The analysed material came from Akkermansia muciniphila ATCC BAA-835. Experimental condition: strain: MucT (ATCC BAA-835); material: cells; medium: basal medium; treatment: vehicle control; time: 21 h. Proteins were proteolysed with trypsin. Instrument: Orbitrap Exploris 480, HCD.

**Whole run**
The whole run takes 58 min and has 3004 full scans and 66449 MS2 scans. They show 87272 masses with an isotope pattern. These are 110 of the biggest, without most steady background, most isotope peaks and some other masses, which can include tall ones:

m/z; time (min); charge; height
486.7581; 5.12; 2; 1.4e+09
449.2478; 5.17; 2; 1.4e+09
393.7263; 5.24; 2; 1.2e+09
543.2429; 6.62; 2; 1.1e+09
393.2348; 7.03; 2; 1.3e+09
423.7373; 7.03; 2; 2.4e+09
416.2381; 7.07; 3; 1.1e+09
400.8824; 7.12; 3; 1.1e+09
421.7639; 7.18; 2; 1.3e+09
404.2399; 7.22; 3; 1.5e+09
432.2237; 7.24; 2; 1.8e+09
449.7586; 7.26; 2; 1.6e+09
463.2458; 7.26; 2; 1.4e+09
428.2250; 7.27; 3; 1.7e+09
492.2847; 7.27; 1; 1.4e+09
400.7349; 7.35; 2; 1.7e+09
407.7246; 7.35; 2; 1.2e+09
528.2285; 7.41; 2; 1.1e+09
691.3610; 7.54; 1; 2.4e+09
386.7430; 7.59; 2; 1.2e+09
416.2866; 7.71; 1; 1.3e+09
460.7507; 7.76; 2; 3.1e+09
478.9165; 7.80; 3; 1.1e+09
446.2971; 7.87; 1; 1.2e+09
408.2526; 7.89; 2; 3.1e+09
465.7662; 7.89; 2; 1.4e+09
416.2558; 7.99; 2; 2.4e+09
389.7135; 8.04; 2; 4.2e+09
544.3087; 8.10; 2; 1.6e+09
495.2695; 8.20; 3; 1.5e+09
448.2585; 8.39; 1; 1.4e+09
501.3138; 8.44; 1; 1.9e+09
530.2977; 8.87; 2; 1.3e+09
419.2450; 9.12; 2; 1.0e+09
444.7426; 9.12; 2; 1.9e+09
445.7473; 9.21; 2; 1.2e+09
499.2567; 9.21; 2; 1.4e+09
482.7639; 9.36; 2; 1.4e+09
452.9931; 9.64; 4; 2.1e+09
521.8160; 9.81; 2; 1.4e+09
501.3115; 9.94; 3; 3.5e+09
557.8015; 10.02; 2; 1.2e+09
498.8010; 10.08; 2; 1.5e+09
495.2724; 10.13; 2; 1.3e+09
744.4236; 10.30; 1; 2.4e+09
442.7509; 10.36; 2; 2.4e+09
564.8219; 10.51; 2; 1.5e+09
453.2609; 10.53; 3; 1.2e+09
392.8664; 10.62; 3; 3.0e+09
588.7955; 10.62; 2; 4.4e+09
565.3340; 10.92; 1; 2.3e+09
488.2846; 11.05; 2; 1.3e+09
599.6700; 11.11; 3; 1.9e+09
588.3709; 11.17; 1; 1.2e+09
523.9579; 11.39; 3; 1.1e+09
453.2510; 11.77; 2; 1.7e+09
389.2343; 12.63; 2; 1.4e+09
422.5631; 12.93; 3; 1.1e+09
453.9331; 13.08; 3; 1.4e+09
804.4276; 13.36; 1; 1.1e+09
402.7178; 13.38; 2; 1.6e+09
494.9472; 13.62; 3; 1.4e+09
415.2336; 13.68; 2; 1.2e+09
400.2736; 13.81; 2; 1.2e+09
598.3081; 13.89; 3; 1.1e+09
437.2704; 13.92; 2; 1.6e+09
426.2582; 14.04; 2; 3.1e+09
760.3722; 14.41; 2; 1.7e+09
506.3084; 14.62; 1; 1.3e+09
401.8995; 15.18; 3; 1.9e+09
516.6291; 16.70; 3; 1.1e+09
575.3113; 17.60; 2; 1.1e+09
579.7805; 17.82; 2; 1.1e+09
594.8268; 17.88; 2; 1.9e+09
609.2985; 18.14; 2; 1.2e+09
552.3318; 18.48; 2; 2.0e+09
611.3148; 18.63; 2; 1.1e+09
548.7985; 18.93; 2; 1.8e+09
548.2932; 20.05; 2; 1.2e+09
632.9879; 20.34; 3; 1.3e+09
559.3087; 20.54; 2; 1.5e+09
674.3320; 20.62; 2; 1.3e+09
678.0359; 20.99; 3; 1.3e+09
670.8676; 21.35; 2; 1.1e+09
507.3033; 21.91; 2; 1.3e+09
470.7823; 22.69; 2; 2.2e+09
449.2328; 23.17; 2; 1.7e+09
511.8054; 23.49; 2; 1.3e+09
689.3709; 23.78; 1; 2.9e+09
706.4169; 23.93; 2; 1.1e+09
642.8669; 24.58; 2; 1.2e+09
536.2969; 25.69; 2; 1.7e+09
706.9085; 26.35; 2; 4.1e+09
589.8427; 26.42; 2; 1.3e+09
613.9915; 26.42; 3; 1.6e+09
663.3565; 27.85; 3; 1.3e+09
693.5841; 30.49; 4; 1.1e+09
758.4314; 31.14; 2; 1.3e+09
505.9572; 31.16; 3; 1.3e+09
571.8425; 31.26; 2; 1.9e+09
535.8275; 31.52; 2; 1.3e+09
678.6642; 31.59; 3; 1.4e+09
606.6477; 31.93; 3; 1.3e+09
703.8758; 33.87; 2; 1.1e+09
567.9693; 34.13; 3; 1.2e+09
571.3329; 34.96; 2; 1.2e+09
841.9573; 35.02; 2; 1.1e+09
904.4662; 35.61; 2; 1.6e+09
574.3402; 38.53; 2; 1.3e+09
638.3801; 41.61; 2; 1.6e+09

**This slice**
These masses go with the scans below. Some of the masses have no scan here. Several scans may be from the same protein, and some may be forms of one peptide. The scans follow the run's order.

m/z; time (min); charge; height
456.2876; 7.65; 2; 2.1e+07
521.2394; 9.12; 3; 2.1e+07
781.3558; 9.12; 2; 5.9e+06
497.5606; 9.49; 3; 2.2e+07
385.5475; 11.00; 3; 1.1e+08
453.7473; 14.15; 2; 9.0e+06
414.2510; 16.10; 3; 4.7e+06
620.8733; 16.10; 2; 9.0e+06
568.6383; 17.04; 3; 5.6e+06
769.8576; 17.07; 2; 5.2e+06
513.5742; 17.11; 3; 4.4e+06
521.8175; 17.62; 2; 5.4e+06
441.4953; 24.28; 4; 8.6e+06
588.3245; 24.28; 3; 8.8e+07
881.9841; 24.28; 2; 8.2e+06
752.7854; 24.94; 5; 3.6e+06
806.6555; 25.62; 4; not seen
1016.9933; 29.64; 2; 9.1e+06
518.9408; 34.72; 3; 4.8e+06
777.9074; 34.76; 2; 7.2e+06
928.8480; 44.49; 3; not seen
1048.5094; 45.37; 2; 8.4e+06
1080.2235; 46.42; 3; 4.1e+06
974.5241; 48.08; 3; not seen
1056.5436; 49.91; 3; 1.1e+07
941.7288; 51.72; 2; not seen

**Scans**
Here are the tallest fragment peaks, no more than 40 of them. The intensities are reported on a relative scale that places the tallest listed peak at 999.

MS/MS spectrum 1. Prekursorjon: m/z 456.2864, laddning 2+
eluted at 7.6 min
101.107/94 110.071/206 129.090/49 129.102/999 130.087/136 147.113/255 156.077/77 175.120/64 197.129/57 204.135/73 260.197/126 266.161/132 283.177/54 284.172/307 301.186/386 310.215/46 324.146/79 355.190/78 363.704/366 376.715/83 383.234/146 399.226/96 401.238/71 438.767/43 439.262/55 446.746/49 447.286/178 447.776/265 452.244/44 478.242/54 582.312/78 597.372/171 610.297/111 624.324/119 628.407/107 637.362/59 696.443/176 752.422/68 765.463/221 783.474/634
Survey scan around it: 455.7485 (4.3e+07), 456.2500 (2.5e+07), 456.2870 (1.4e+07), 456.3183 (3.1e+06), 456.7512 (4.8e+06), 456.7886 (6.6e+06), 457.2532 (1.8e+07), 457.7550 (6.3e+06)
Peptide call: KSVTLVHK, probability 0.99
Source protein: Isocitrate dehydrogenase [NADP] (Amuc_1880, B2UN83)
Identified fragments:
y_1 147.11
y_2 284.17
y_5 597.37
y_6 696.44
y_7 783.47
b_6 628.41
b_7 765.46
y_1-18 129.10
y_1-17 130.09
y_2-18 266.16
b_4-17 399.23
a_1 101.11
prec-18^2+ 447.29
prec-17^2+ 447.78
internal-SVTL 401.24
imm H 110.07

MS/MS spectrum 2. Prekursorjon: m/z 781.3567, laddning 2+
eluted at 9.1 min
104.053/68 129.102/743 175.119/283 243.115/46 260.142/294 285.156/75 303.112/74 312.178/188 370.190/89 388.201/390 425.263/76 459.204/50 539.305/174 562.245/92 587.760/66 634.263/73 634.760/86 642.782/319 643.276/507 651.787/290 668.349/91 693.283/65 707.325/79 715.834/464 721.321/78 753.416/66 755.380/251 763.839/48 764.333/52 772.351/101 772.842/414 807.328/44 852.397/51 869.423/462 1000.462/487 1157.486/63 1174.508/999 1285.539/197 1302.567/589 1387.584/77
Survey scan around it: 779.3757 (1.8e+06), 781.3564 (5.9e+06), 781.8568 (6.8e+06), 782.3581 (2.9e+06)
Peptide call: MKQC[Propionamide]MNSENLHR, probability 0.90
Source protein: Metal-sensitive transcriptional repressor (Amuc_1838, B2UN44)
Identified fragments:
y_1 175.12
y_2 312.18
y_3 425.26
y_4 539.31
y_5 668.35
y_6 755.38
y_7 869.42
y_8 1000.46
y_9 1174.51
y_9^2+ 587.76
y_10 1302.57
y_10^2+ 651.79
y_11^2+ 715.83
b_2 260.14
b_3 388.20
b_4 562.25
b_5 693.28
b_6 807.33
b_11 1387.58
y_7-17 852.40
y_9-17 1157.49
y_10-17 1285.54
y_10-18^2+ 642.78
y_10-17^2+ 643.28
y_11-17^2+ 707.33
b_2-17 243.12
b_3-18 370.19
prec-18^2+ 772.35
prec-17^2+ 772.84
internal-QC[Propionamide] 303.11
imm M 104.05

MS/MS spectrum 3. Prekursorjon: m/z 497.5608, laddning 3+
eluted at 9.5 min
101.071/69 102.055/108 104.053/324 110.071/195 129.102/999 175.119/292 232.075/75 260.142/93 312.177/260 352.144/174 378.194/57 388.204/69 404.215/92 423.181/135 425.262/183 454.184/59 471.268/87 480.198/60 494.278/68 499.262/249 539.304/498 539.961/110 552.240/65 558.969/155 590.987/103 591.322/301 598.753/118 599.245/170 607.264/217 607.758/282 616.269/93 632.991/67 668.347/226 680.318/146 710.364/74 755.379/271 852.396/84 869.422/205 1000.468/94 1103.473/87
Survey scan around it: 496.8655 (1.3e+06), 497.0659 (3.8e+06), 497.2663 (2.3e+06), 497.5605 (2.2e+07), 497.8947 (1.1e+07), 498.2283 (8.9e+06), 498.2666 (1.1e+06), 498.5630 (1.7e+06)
Relative to scan 2, the neutral mass is about 71.04 Da lighter. Shared peaks include scan 2's y_1, y_2, y_3, y_4, y_5, y_6, y_7 and y_8. Moved by the same mass, divided by the ion's charge: scan 2's y_9 to 1103.47, y_9^2+ to 552.24, y_10^2+ to 616.27, y_11^2+ to 680.32.
Peptide call: MKQCMNSENLHR, probability 0.99
Source protein: Metal-sensitive transcriptional repressor (Amuc_1838, B2UN44)
Identified fragments:
y_1 175.12
y_2 312.18
y_3 425.26
y_4 539.30
y_5 668.35
y_6 755.38
y_6^2+ 378.19
y_7 869.42
y_8 1000.47
y_9 1103.47
y_9^2+ 552.24
y_10^2+ 616.27
y_11^2+ 680.32
b_2 260.14
b_3 388.20
y_7-17 852.40
y_10-18^2+ 607.26
y_10-17^2+ 607.76
internal-QC 232.08
imm Q 101.07
imm E 102.06
imm M 104.05
imm H 110.07

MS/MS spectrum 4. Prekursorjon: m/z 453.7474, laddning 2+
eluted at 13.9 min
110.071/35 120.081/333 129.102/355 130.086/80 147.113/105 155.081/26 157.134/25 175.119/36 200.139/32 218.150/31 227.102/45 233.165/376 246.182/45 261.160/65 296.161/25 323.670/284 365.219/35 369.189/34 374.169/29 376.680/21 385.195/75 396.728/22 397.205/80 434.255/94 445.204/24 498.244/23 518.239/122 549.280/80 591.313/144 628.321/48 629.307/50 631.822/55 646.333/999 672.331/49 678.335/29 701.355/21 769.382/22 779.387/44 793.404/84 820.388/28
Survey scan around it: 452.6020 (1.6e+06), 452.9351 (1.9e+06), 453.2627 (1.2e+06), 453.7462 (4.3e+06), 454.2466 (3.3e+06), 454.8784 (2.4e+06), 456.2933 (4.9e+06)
Peptide call: IFPDRMK, probability 0.99
Source protein: Isocitrate dehydrogenase [NADP] (Amuc_1880, B2UN83)
Identified fragments:
y_1 147.11
y_3 434.26
y_4 549.28
y_5 646.33
y_5^2+ 323.67
y_6 793.40
y_6^2+ 397.21
b_2 261.16
y_1-18 129.10
y_1-17 130.09
y_5-18 628.32
y_5-17 629.31
a_2 233.17
internal-PDR 369.19
imm F 120.08

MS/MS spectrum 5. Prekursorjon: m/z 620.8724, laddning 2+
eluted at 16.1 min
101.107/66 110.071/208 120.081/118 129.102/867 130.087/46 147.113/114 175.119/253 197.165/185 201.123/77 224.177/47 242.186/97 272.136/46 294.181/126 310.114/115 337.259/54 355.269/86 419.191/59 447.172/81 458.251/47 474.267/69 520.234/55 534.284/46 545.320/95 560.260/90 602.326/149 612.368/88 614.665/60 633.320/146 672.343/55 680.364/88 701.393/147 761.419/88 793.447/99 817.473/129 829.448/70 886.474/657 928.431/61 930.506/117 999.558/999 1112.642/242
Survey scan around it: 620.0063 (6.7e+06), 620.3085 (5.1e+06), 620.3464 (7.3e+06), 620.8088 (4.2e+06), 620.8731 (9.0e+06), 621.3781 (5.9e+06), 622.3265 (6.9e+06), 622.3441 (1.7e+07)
Peptide call: KIIGQVQAIDR, probability 0.99
Source protein: Metal-sensitive transcriptional repressor (Amuc_1838, B2UN44)
Identified fragments:
y_1 175.12
y_4 474.27
y_5 602.33
y_6 701.39
y_7 829.45
y_8 886.47
y_9 999.56
y_10 1112.64
b_2 242.19
b_3 355.27
y_2-18 272.14
b_2-18 224.18
b_3-18 337.26
a_1 101.11
Probably co-isolated: DGHHIAESVFK (2+), giving y_1 147.11, y_2 294.18, b_3 310.11, b_4 447.17, b_5 560.26, y_6 680.36, y_7 793.45, y_8 930.51

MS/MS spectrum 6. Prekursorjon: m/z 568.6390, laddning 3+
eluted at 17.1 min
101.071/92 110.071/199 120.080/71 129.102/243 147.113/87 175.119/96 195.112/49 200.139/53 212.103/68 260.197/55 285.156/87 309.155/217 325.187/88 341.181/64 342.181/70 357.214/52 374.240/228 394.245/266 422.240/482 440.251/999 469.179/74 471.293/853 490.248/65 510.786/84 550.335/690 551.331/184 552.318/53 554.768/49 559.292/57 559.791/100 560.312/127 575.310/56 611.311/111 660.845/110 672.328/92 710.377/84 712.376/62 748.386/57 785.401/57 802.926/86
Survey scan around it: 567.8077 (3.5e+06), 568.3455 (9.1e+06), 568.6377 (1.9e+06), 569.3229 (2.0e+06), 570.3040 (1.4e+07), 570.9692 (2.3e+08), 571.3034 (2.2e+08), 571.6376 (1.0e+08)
Peptide call: VGQVVLEGHISHC[Propionamide]VR, probability 0.70
Source protein: Metal-sensitive transcriptional repressor (Amuc_1838, B2UN44), if the peptide is right
Identified fragments:
y_1 175.12
y_5 672.33
y_6 785.40
y_8^2+ 490.25
y_9^2+ 554.77
y_10^2+ 611.31
y_11^2+ 660.85
y_12^2+ 710.38
y_14^2+ 802.93
b_3 285.16
b_11^2+ 560.31
a_2 129.10
imm Q 101.07
imm H 110.07

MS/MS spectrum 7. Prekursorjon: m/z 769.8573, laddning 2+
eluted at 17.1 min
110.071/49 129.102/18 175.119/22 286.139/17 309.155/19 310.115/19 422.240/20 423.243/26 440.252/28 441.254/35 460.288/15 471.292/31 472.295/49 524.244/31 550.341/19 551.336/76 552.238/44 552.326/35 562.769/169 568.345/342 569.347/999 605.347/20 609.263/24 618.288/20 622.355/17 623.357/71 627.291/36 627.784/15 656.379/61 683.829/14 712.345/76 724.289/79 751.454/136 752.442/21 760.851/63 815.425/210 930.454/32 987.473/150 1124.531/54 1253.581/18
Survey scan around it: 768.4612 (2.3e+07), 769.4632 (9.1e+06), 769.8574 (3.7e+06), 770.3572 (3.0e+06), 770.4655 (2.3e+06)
Peptide call: DGLEHGDPEETIAR, probability 0.99
Source protein: Metal-sensitive transcriptional repressor (Amuc_1838, B2UN44)
Identified fragments:
y_1 175.12
y_4 460.29
y_7 815.43
y_8 930.45
y_9 987.47
y_10 1124.53
y_10^2+ 562.77
y_11 1253.58
y_11^2+ 627.29
y_12^2+ 683.83
y_13^2+ 712.35
b_3 286.14
b_5 552.24
b_6 609.26
b_7 724.29
y_11-18^2+ 618.29
a_5 524.24
prec-18^2+ 760.85
internal-HGD 310.12
imm H 110.07

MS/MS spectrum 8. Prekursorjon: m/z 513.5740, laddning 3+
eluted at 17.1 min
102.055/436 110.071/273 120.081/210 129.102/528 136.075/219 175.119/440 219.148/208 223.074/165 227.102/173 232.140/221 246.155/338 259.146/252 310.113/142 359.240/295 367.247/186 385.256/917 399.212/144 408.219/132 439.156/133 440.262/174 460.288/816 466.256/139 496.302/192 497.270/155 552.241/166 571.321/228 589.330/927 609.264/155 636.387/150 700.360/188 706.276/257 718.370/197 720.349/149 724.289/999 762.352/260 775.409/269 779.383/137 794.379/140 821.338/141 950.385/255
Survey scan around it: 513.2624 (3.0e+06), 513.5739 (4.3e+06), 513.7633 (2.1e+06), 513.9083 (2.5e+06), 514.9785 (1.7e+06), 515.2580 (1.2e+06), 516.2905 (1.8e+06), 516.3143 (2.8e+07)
The same neutral mass as scan 7, at another charge and at about the same time. Recurring here: that scan's b_5, b_6, b_7, y_1 and y_4.
Peptide call: DGLEHGDPEETIAR, probability 0.99
Source protein: Metal-sensitive transcriptional repressor (Amuc_1838, B2UN44)
Identified fragments:
y_1 175.12
y_2 246.16
y_3 359.24
y_4 460.29
y_5 589.33
y_6 718.37
y_7^2+ 408.22
b_5 552.24
b_6 609.26
b_7 724.29
b_8 821.34
b_9 950.39
y_5-18 571.32
y_6-18 700.36
y_7-18^2+ 399.21
b_7-18 706.28
internal-PE 227.10
internal-HGD 310.11
internal-EHGD 439.16
imm E 102.06
imm H 110.07

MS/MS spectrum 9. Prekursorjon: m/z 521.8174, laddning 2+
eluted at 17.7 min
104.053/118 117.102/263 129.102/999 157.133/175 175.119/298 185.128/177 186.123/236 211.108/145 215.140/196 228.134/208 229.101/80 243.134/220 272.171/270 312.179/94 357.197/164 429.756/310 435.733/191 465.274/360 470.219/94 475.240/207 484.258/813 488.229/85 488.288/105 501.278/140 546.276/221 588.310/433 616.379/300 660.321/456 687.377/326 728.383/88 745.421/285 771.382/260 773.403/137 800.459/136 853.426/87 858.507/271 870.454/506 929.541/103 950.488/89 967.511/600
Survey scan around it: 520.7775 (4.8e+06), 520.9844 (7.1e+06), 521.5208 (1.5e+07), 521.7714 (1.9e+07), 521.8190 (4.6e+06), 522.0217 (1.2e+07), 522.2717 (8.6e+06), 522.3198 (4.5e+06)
Peptide call: LALEKEIAR, probability 0.99
Source protein: GntR domain protein (Amuc_1180, B2URC0)
Identified fragments:
y_1 175.12
y_4 488.29
y_5 616.38
y_6 745.42
y_7 858.51
y_7^2+ 429.76
y_8 929.54
y_8^2+ 465.27
b_2 185.13
a_2 157.13

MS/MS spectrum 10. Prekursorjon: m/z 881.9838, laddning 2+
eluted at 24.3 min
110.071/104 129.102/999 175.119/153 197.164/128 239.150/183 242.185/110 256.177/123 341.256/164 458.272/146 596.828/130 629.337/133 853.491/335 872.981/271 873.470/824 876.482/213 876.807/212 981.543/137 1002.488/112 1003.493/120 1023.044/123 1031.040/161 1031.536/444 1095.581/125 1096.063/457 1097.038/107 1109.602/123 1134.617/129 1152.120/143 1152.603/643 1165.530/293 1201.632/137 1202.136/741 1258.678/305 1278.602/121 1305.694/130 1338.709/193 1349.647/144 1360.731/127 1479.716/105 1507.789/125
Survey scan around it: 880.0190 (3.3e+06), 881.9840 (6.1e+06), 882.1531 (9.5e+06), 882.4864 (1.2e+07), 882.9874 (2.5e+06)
Peptide call: VRFPESSGFGIKPVSR, probability 0.90
Source protein: Isocitrate dehydrogenase [NADP] (Amuc_1880, B2UN83)
Identified fragments:
y_1 175.12
y_4 458.27
y_11 1134.62
y_13 1360.73
y_14 1507.79
b_2 256.18
b_5 629.34
b_12 1305.69
b_2-17 239.15
prec-18^2+ 872.98
prec-17^2+ 873.47

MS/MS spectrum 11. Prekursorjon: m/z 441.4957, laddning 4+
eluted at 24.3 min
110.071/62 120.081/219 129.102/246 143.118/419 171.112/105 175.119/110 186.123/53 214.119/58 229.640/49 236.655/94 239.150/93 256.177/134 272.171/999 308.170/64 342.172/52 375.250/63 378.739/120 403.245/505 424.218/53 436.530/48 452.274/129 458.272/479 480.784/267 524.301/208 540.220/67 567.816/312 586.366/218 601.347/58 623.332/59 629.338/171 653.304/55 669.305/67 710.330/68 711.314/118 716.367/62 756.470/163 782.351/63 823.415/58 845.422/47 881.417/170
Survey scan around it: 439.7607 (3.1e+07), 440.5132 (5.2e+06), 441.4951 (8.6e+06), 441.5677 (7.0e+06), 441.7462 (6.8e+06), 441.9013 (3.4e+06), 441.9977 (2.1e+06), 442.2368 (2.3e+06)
The same neutral mass as scan 10, in a different charge state and at about the same time. The peaks in common include scan 10's b_2, b_5, y_1 and y_4.
Peptide call: VRFPESSGFGIKPVSR, probability 0.99
Source protein: Isocitrate dehydrogenase [NADP] (Amuc_1880, B2UN83)
Identified fragments:
y_1 175.12
y_4 458.27
y_4^2+ 229.64
y_5 586.37
y_7 756.47
y_7^2+ 378.74
y_8^2+ 452.27
y_9^2+ 480.78
y_10^2+ 524.30
y_11^2+ 567.82
b_2 256.18
b_3 403.25
b_5 629.34
b_6 716.37
y_12-18^2+ 623.33
b_2-17 239.15
b_2-17^2+ 120.08
a_3 375.25
a_5 601.35
internal-GI-28 143.12
internal-GI 171.11

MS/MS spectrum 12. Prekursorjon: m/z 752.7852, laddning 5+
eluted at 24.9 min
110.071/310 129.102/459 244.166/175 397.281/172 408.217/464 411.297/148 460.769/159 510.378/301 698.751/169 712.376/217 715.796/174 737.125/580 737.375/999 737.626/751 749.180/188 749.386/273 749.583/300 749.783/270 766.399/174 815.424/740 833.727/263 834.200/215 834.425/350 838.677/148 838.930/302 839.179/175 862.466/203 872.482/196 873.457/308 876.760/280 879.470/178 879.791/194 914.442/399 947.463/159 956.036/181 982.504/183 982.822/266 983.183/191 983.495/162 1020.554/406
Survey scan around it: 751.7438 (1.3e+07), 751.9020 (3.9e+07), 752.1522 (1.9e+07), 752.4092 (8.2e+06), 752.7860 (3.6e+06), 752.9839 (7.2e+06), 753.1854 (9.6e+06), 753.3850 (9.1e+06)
Peptide call: SALHKVGQVVLEGHISHC[Propionamide]VRDGLEHGDPEETIAR, probability 0.30
Source protein: Metal-sensitive transcriptional repressor (Amuc_1838, B2UN44), if the peptide is right
Identified fragments:
y_7 815.42
y_7^2+ 408.22
y_22^3+ 833.73
y_23^3+ 876.76
y_24^3+ 914.44
y_25^3+ 947.46
b_9^2+ 460.77
b_24^3+ 879.47
b_27^3+ 982.50
a_3 244.17
prec-18^5+ 749.18
prec-17^5+ 749.39
imm H 110.07
prec-17^5+ isotope 749.58
prec-17^5+ 2nd isotope 749.78

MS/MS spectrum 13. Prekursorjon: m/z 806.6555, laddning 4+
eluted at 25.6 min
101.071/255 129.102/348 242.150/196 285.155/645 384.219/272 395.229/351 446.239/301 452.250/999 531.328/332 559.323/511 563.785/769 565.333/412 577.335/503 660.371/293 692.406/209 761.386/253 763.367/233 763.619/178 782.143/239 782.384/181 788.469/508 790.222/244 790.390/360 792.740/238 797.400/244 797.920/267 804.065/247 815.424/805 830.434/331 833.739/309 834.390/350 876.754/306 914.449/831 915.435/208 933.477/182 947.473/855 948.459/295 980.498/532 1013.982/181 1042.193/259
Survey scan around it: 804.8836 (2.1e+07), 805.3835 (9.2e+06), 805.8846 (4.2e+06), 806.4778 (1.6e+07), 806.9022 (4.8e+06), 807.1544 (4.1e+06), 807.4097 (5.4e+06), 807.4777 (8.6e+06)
Peptide call: VGQVVLEGHISHC[Propionamide]VRDGLEHGDPEETIAR, probability 0.25
Source protein: Metal-sensitive transcriptional repressor (Amuc_1838, B2UN44), if the peptide is right
Identified fragments:
y_7 815.42
y_22^3+ 833.74
y_23^3+ 876.75
y_24^3+ 914.45
y_25^3+ 947.47
y_26^3+ 980.50
y_28^3+ 1042.19
b_3 285.16
a_2 129.10
imm Q 101.07

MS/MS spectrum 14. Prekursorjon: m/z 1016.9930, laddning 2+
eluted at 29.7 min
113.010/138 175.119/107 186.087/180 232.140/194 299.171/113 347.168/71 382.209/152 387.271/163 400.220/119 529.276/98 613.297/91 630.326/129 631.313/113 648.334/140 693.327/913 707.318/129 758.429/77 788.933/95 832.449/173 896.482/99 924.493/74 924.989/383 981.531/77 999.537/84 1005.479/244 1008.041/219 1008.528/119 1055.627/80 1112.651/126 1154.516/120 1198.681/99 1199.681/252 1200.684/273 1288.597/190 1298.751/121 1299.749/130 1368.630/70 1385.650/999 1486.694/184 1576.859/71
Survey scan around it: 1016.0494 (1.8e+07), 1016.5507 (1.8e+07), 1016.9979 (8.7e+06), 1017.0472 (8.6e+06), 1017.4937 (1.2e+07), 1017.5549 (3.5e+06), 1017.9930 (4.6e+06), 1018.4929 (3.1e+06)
Peptide call: ANLTFTPPADGAAVTMQN[Deamidated]GR, probability 0.98
Source protein: Isocitrate dehydrogenase [NADP] (Amuc_1880, B2UN83)
Identified fragments:
y_1 175.12
y_2 232.14
y_3 347.17
y_6 707.32
y_10 1005.48
y_13 1288.60
y_14 1385.65
y_14^2+ 693.33
y_15 1486.69
b_2 186.09
b_3 299.17
b_4 400.22
b_6 648.33
y_14-17 1368.63
b_4-18 382.21
b_5-18 529.28
b_6-18 630.33
b_6-17 631.31

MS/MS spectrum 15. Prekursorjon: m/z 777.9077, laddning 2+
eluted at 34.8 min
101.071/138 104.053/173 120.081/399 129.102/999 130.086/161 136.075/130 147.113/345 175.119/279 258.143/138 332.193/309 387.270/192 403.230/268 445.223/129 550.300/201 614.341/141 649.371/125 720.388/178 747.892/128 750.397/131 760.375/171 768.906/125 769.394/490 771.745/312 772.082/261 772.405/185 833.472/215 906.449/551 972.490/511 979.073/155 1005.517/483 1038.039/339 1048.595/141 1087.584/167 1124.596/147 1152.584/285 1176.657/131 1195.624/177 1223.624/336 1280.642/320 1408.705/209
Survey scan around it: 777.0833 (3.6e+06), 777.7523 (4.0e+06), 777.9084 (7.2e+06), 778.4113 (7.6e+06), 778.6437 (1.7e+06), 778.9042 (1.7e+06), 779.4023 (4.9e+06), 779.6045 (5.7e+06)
Peptide call: RSIAWYEVFAGQK, probability 0.99
Source protein: Isocitrate dehydrogenase [NADP] (Amuc_1880, B2UN83)
Identified fragments:
y_1 147.11
y_3 332.19
y_4 403.23
y_5 550.30
y_6 649.37
b_5 614.34
b_7 906.45
b_8 1005.52
b_9 1152.58
b_10 1223.62
b_11 1280.64
b_12 1408.71
y_1-18 129.10
y_1-17 130.09
y_2-17 258.14
b_6-17 760.38
a_9 1124.60
a_10 1195.62
prec-18^2+ 768.91
prec-17^2+ 769.39
imm Q 101.07
imm F 120.08
imm Y 136.08
Probably co-isolated: MNKAQLIELIQSKLGADTTKK (3+), giving b_4 445.22, y_7 720.39, y_8 833.47, y_10 1048.60, y_11 1176.66

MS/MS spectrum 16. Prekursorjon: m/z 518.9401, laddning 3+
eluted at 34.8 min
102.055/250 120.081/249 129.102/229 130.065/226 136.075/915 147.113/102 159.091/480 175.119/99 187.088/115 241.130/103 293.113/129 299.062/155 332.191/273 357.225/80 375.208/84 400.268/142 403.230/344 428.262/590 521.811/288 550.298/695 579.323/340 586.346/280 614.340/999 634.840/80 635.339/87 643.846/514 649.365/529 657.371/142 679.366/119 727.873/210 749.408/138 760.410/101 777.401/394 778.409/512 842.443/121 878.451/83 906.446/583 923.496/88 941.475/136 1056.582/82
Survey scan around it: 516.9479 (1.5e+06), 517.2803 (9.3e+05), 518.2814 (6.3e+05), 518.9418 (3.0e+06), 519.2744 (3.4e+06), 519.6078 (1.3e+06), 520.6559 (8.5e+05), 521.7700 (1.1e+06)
Same neutral mass as scan 15, at another charge and at about the same time. Recurring here: that scan's b_5, b_7, y_1, y_3, y_4, y_5 and y_6.
Peptide call: RSIAWYEVFAGQK, probability 0.99
Source protein: Isocitrate dehydrogenase [NADP] (Amuc_1880, B2UN83)
Identified fragments:
y_1 147.11
y_3 332.19
y_4 403.23
y_5 550.30
y_6 649.37
y_7 778.41
y_8 941.48
b_3 357.23
b_4 428.26
b_5 614.34
b_6 777.40
b_7 906.45
y_1-18 129.10
a_4 400.27
a_5 586.35
a_6 749.41
a_7 878.45
internal-YE 293.11
imm E 102.06
imm F 120.08
imm Y 136.08
imm W 159.09

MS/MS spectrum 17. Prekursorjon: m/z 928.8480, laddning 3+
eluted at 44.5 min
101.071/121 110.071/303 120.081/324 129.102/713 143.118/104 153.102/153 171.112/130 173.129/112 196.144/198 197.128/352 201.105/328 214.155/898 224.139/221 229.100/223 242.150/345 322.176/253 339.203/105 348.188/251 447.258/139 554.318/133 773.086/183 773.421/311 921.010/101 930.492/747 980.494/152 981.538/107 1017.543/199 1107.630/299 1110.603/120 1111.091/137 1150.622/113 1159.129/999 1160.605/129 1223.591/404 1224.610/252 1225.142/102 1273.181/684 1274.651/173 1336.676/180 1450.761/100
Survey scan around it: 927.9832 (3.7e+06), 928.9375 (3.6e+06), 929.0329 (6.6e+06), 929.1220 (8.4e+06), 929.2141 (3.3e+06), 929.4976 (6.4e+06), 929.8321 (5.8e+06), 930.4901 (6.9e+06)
Peptide call: not identified
Several fragments fit a peptide of similar m/z: QLPMPSVSGAQIKLLGADYEQLVNSK (3+), giving b_2 242.15, b_3 339.20, y_3 348.19, y_4 447.26, y_11 1223.59, y_12 1336.68

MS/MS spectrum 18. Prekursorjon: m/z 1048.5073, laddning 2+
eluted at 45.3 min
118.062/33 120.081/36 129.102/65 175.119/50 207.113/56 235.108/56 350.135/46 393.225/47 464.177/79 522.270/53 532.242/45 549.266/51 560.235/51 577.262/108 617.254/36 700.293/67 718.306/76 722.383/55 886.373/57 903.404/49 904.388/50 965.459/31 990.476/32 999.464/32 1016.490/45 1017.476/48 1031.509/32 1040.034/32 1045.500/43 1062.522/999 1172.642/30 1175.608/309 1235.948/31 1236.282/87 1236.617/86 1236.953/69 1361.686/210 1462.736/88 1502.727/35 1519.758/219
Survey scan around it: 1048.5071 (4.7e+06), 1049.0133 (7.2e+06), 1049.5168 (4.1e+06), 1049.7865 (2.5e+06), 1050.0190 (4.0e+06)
Peptide call: SFDNLGTWLPNETVEAFR, probability 0.99
Source protein: Isocitrate dehydrogenase [NADP] (Amuc_1880, B2UN83)
Identified fragments:
y_1 175.12
y_3 393.23
y_4 522.27
y_6 722.38
y_9 1062.52
y_10 1175.61
y_11 1361.69
y_12 1462.74
y_13 1519.76
b_2 235.11
b_3 350.14
b_4 464.18
b_5 577.26
y_9-17 1045.50
y_13-17 1502.73
b_5-17 560.24
b_6-17 617.25
b_7-17 718.31
b_8-18 903.40
b_8-17 904.39
b_9-18 1016.49
b_9-17 1017.48
a_2 207.11
a_5 549.27
imm F 120.08

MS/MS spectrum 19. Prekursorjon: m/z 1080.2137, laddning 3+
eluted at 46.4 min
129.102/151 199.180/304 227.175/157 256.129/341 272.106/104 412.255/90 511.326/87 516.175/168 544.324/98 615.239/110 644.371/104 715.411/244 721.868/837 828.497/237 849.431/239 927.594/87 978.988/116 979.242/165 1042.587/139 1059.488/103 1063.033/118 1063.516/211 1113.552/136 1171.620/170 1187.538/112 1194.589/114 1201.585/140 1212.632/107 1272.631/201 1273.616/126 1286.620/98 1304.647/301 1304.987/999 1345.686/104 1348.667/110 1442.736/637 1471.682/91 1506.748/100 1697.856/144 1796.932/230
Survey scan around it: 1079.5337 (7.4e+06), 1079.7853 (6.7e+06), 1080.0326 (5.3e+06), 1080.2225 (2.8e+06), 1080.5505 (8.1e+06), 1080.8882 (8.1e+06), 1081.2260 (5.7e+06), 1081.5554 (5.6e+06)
Peptide call: IIGQVQAIDRMIDEDVPC[Propionamide]EDVLAQLNAAK, probability 0.40
Source protein: Metal-sensitive transcriptional repressor (Amuc_1838, B2UN44), if the peptide is right
Identified fragments:
y_6 644.37
y_7 715.41
y_8 828.50
y_10 1042.59
y_11 1171.62
y_12 1345.69
y_13 1442.74
y_13^2+ 721.87
y_27^2+ 1506.75
b_2 227.18
b_4 412.26
b_5 511.33
b_15 1697.86
b_15^2+ 849.43
b_16 1796.93
y_1-18 129.10
a_2 199.18
internal-PC[Propionamide] 272.11
internal-PC[Propionamide]ED 516.18

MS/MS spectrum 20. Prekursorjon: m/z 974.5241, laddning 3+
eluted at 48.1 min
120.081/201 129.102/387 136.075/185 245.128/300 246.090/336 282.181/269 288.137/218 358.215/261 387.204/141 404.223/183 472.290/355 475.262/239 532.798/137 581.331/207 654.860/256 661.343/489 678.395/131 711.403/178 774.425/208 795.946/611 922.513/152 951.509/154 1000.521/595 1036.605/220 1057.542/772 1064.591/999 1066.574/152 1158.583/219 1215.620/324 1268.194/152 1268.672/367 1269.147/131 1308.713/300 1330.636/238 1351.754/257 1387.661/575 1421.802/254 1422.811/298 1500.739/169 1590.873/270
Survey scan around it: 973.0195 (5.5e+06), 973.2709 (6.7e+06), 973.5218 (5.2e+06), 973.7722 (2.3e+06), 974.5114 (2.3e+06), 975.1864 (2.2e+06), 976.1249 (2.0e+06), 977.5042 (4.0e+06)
Peptide call: LC[Propionamide]VPDRPVIPFIIGDGTGPEIWAAASR, probability 0.40
Source protein: Isocitrate dehydrogenase [NADP] (Amuc_1880, B2UN83), if the peptide is right
Identified fragments:
y_4 404.22
y_5 475.26
y_6 661.34
y_7 774.43
y_9 1000.52
y_10 1057.54
y_11 1158.58
y_12 1215.62
y_13 1330.64
y_14 1387.66
y_15 1500.74
b_2 288.14
b_3 387.20
b_8 951.51
b_9 1064.59
b_9^2+ 532.80
b_10^2+ 581.33
b_11 1308.71
b_11^2+ 654.86
b_12 1421.80
b_12^2+ 711.40
y_2-17 245.13
internal-IPF 358.22
internal-PDRPVI 678.40
imm F 120.08
b_12 isotope 1422.81

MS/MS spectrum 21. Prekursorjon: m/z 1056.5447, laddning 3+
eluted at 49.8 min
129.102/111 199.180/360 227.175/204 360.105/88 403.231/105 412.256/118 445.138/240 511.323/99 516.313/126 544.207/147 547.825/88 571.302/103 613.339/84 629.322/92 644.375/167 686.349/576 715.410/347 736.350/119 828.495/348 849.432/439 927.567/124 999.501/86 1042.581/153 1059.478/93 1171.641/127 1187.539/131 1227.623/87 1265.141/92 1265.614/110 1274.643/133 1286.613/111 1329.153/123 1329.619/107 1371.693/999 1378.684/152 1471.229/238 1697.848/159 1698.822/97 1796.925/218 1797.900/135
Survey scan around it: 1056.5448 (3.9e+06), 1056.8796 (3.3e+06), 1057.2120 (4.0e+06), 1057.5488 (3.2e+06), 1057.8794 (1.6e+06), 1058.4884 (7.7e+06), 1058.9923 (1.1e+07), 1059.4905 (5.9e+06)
Peptide call: IIGQVQAIDRMIDEDVPCEDVLAQLNAAK, probability 0.99
Source protein: Metal-sensitive transcriptional repressor (Amuc_1838, B2UN44)
Identified fragments:
y_4 403.23
y_5 516.31
y_6 644.38
y_7 715.41
y_8 828.50
y_9 927.57
y_10 1042.58
y_11 1171.64
y_12 1274.64
y_13 1371.69
y_13^2+ 686.35
y_24^2+ 1329.15
y_25^2+ 1378.68
y_27^2+ 1471.23
b_2 227.18
b_4 412.26
b_5 511.32
b_10^2+ 547.83
b_11^2+ 613.34
b_15 1697.85
b_15^2+ 849.43
b_16 1796.93
y_1-18 129.10
a_2 199.18
internal-DED 360.11
internal-PCED 445.14
internal-PCEDV 544.21

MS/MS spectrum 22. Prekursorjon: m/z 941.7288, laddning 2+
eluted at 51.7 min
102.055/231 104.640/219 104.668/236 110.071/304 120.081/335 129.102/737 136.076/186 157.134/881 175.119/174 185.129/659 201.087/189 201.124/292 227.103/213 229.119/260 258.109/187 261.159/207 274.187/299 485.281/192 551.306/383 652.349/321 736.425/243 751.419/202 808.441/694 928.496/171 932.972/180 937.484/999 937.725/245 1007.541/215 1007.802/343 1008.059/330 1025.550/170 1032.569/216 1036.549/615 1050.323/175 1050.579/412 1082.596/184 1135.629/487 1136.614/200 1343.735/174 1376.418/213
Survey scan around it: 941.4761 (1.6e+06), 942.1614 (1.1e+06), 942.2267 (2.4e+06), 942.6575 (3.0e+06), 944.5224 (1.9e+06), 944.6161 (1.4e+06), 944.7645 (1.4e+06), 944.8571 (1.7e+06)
Peptide call: no confident match

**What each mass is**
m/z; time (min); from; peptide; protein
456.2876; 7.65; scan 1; KSVTLVHK; Isocitrate dehydrogenase [NADP] (B2UN83)
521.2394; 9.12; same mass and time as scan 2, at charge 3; MKQC[Propionamide]MNSENLHR; Metal-sensitive transcriptional repressor (B2UN44)
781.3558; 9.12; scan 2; MKQC[Propionamide]MNSENLHR; Metal-sensitive transcriptional repressor (B2UN44)
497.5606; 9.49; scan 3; MKQCMNSENLHR; Metal-sensitive transcriptional repressor (B2UN44)
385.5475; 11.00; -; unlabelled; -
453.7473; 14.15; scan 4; IFPDRMK; Isocitrate dehydrogenase [NADP] (B2UN83)
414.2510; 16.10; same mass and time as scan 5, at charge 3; KIIGQVQAIDR; Metal-sensitive transcriptional repressor (B2UN44)
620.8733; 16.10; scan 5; KIIGQVQAIDR; Metal-sensitive transcriptional repressor (B2UN44)
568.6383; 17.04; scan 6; VGQVVLEGHISHC[Propionamide]VR (uncertain); Metal-sensitive transcriptional repressor (B2UN44), if the peptide is right
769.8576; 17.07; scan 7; DGLEHGDPEETIAR; Metal-sensitive transcriptional repressor (B2UN44)
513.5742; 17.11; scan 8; DGLEHGDPEETIAR; Metal-sensitive transcriptional repressor (B2UN44)
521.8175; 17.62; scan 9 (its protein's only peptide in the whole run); LALEKEIAR; GntR domain protein (B2URC0) (rests on one peptide)
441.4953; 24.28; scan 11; VRFPESSGFGIKPVSR; Isocitrate dehydrogenase [NADP] (B2UN83)
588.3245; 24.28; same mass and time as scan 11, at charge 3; VRFPESSGFGIKPVSR; Isocitrate dehydrogenase [NADP] (B2UN83)
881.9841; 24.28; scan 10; VRFPESSGFGIKPVSR; Isocitrate dehydrogenase [NADP] (B2UN83)
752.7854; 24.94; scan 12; SALHKVGQVVLEGHISHC[Propionamide]VRDGLEHGDPEETIAR (only a guess); Metal-sensitive transcriptional repressor (B2UN44), if the peptide is right
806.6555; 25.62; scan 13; VGQVVLEGHISHC[Propionamide]VRDGLEHGDPEETIAR (only a guess); Metal-sensitive transcriptional repressor (B2UN44), if the peptide is right
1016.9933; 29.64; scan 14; ANLTFTPPADGAAVTMQN[Deamidated]GR; Isocitrate dehydrogenase [NADP] (B2UN83)
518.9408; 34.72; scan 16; RSIAWYEVFAGQK; Isocitrate dehydrogenase [NADP] (B2UN83)
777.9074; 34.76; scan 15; RSIAWYEVFAGQK; Isocitrate dehydrogenase [NADP] (B2UN83)
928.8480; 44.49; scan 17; unlabelled; -
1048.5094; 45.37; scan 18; SFDNLGTWLPNETVEAFR; Isocitrate dehydrogenase [NADP] (B2UN83)
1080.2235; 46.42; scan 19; IIGQVQAIDRMIDEDVPC[Propionamide]EDVLAQLNAAK (only a guess); Metal-sensitive transcriptional repressor (B2UN44), if the peptide is right
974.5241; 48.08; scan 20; LC[Propionamide]VPDRPVIPFIIGDGTGPEIWAAASR (only a guess); Isocitrate dehydrogenase [NADP] (B2UN83), if the peptide is right
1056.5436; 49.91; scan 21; IIGQVQAIDRMIDEDVPCEDVLAQLNAAK; Metal-sensitive transcriptional repressor (B2UN44)
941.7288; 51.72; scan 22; unlabelled; -

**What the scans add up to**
- Scans 1, 4, 10, 11, 14, 15, 16 and 18: 6 peptides of Isocitrate dehydrogenase [NADP] (Amuc_1880, B2UN83). These scans cover residues 2-21, 62-92, 181-187, 189-204 and 224-231 of its 415 residues. Scan 20 may belong here too.
- Scans 2, 3, 5, 7, 8 and 21: 4 peptides of Metal-sensitive transcriptional repressor (Amuc_1838, B2UN44). These scans cover residues 1-12, 16-45 and 66-79 of its 91 residues. Scans 6, 12, 13 and 19 may belong here too.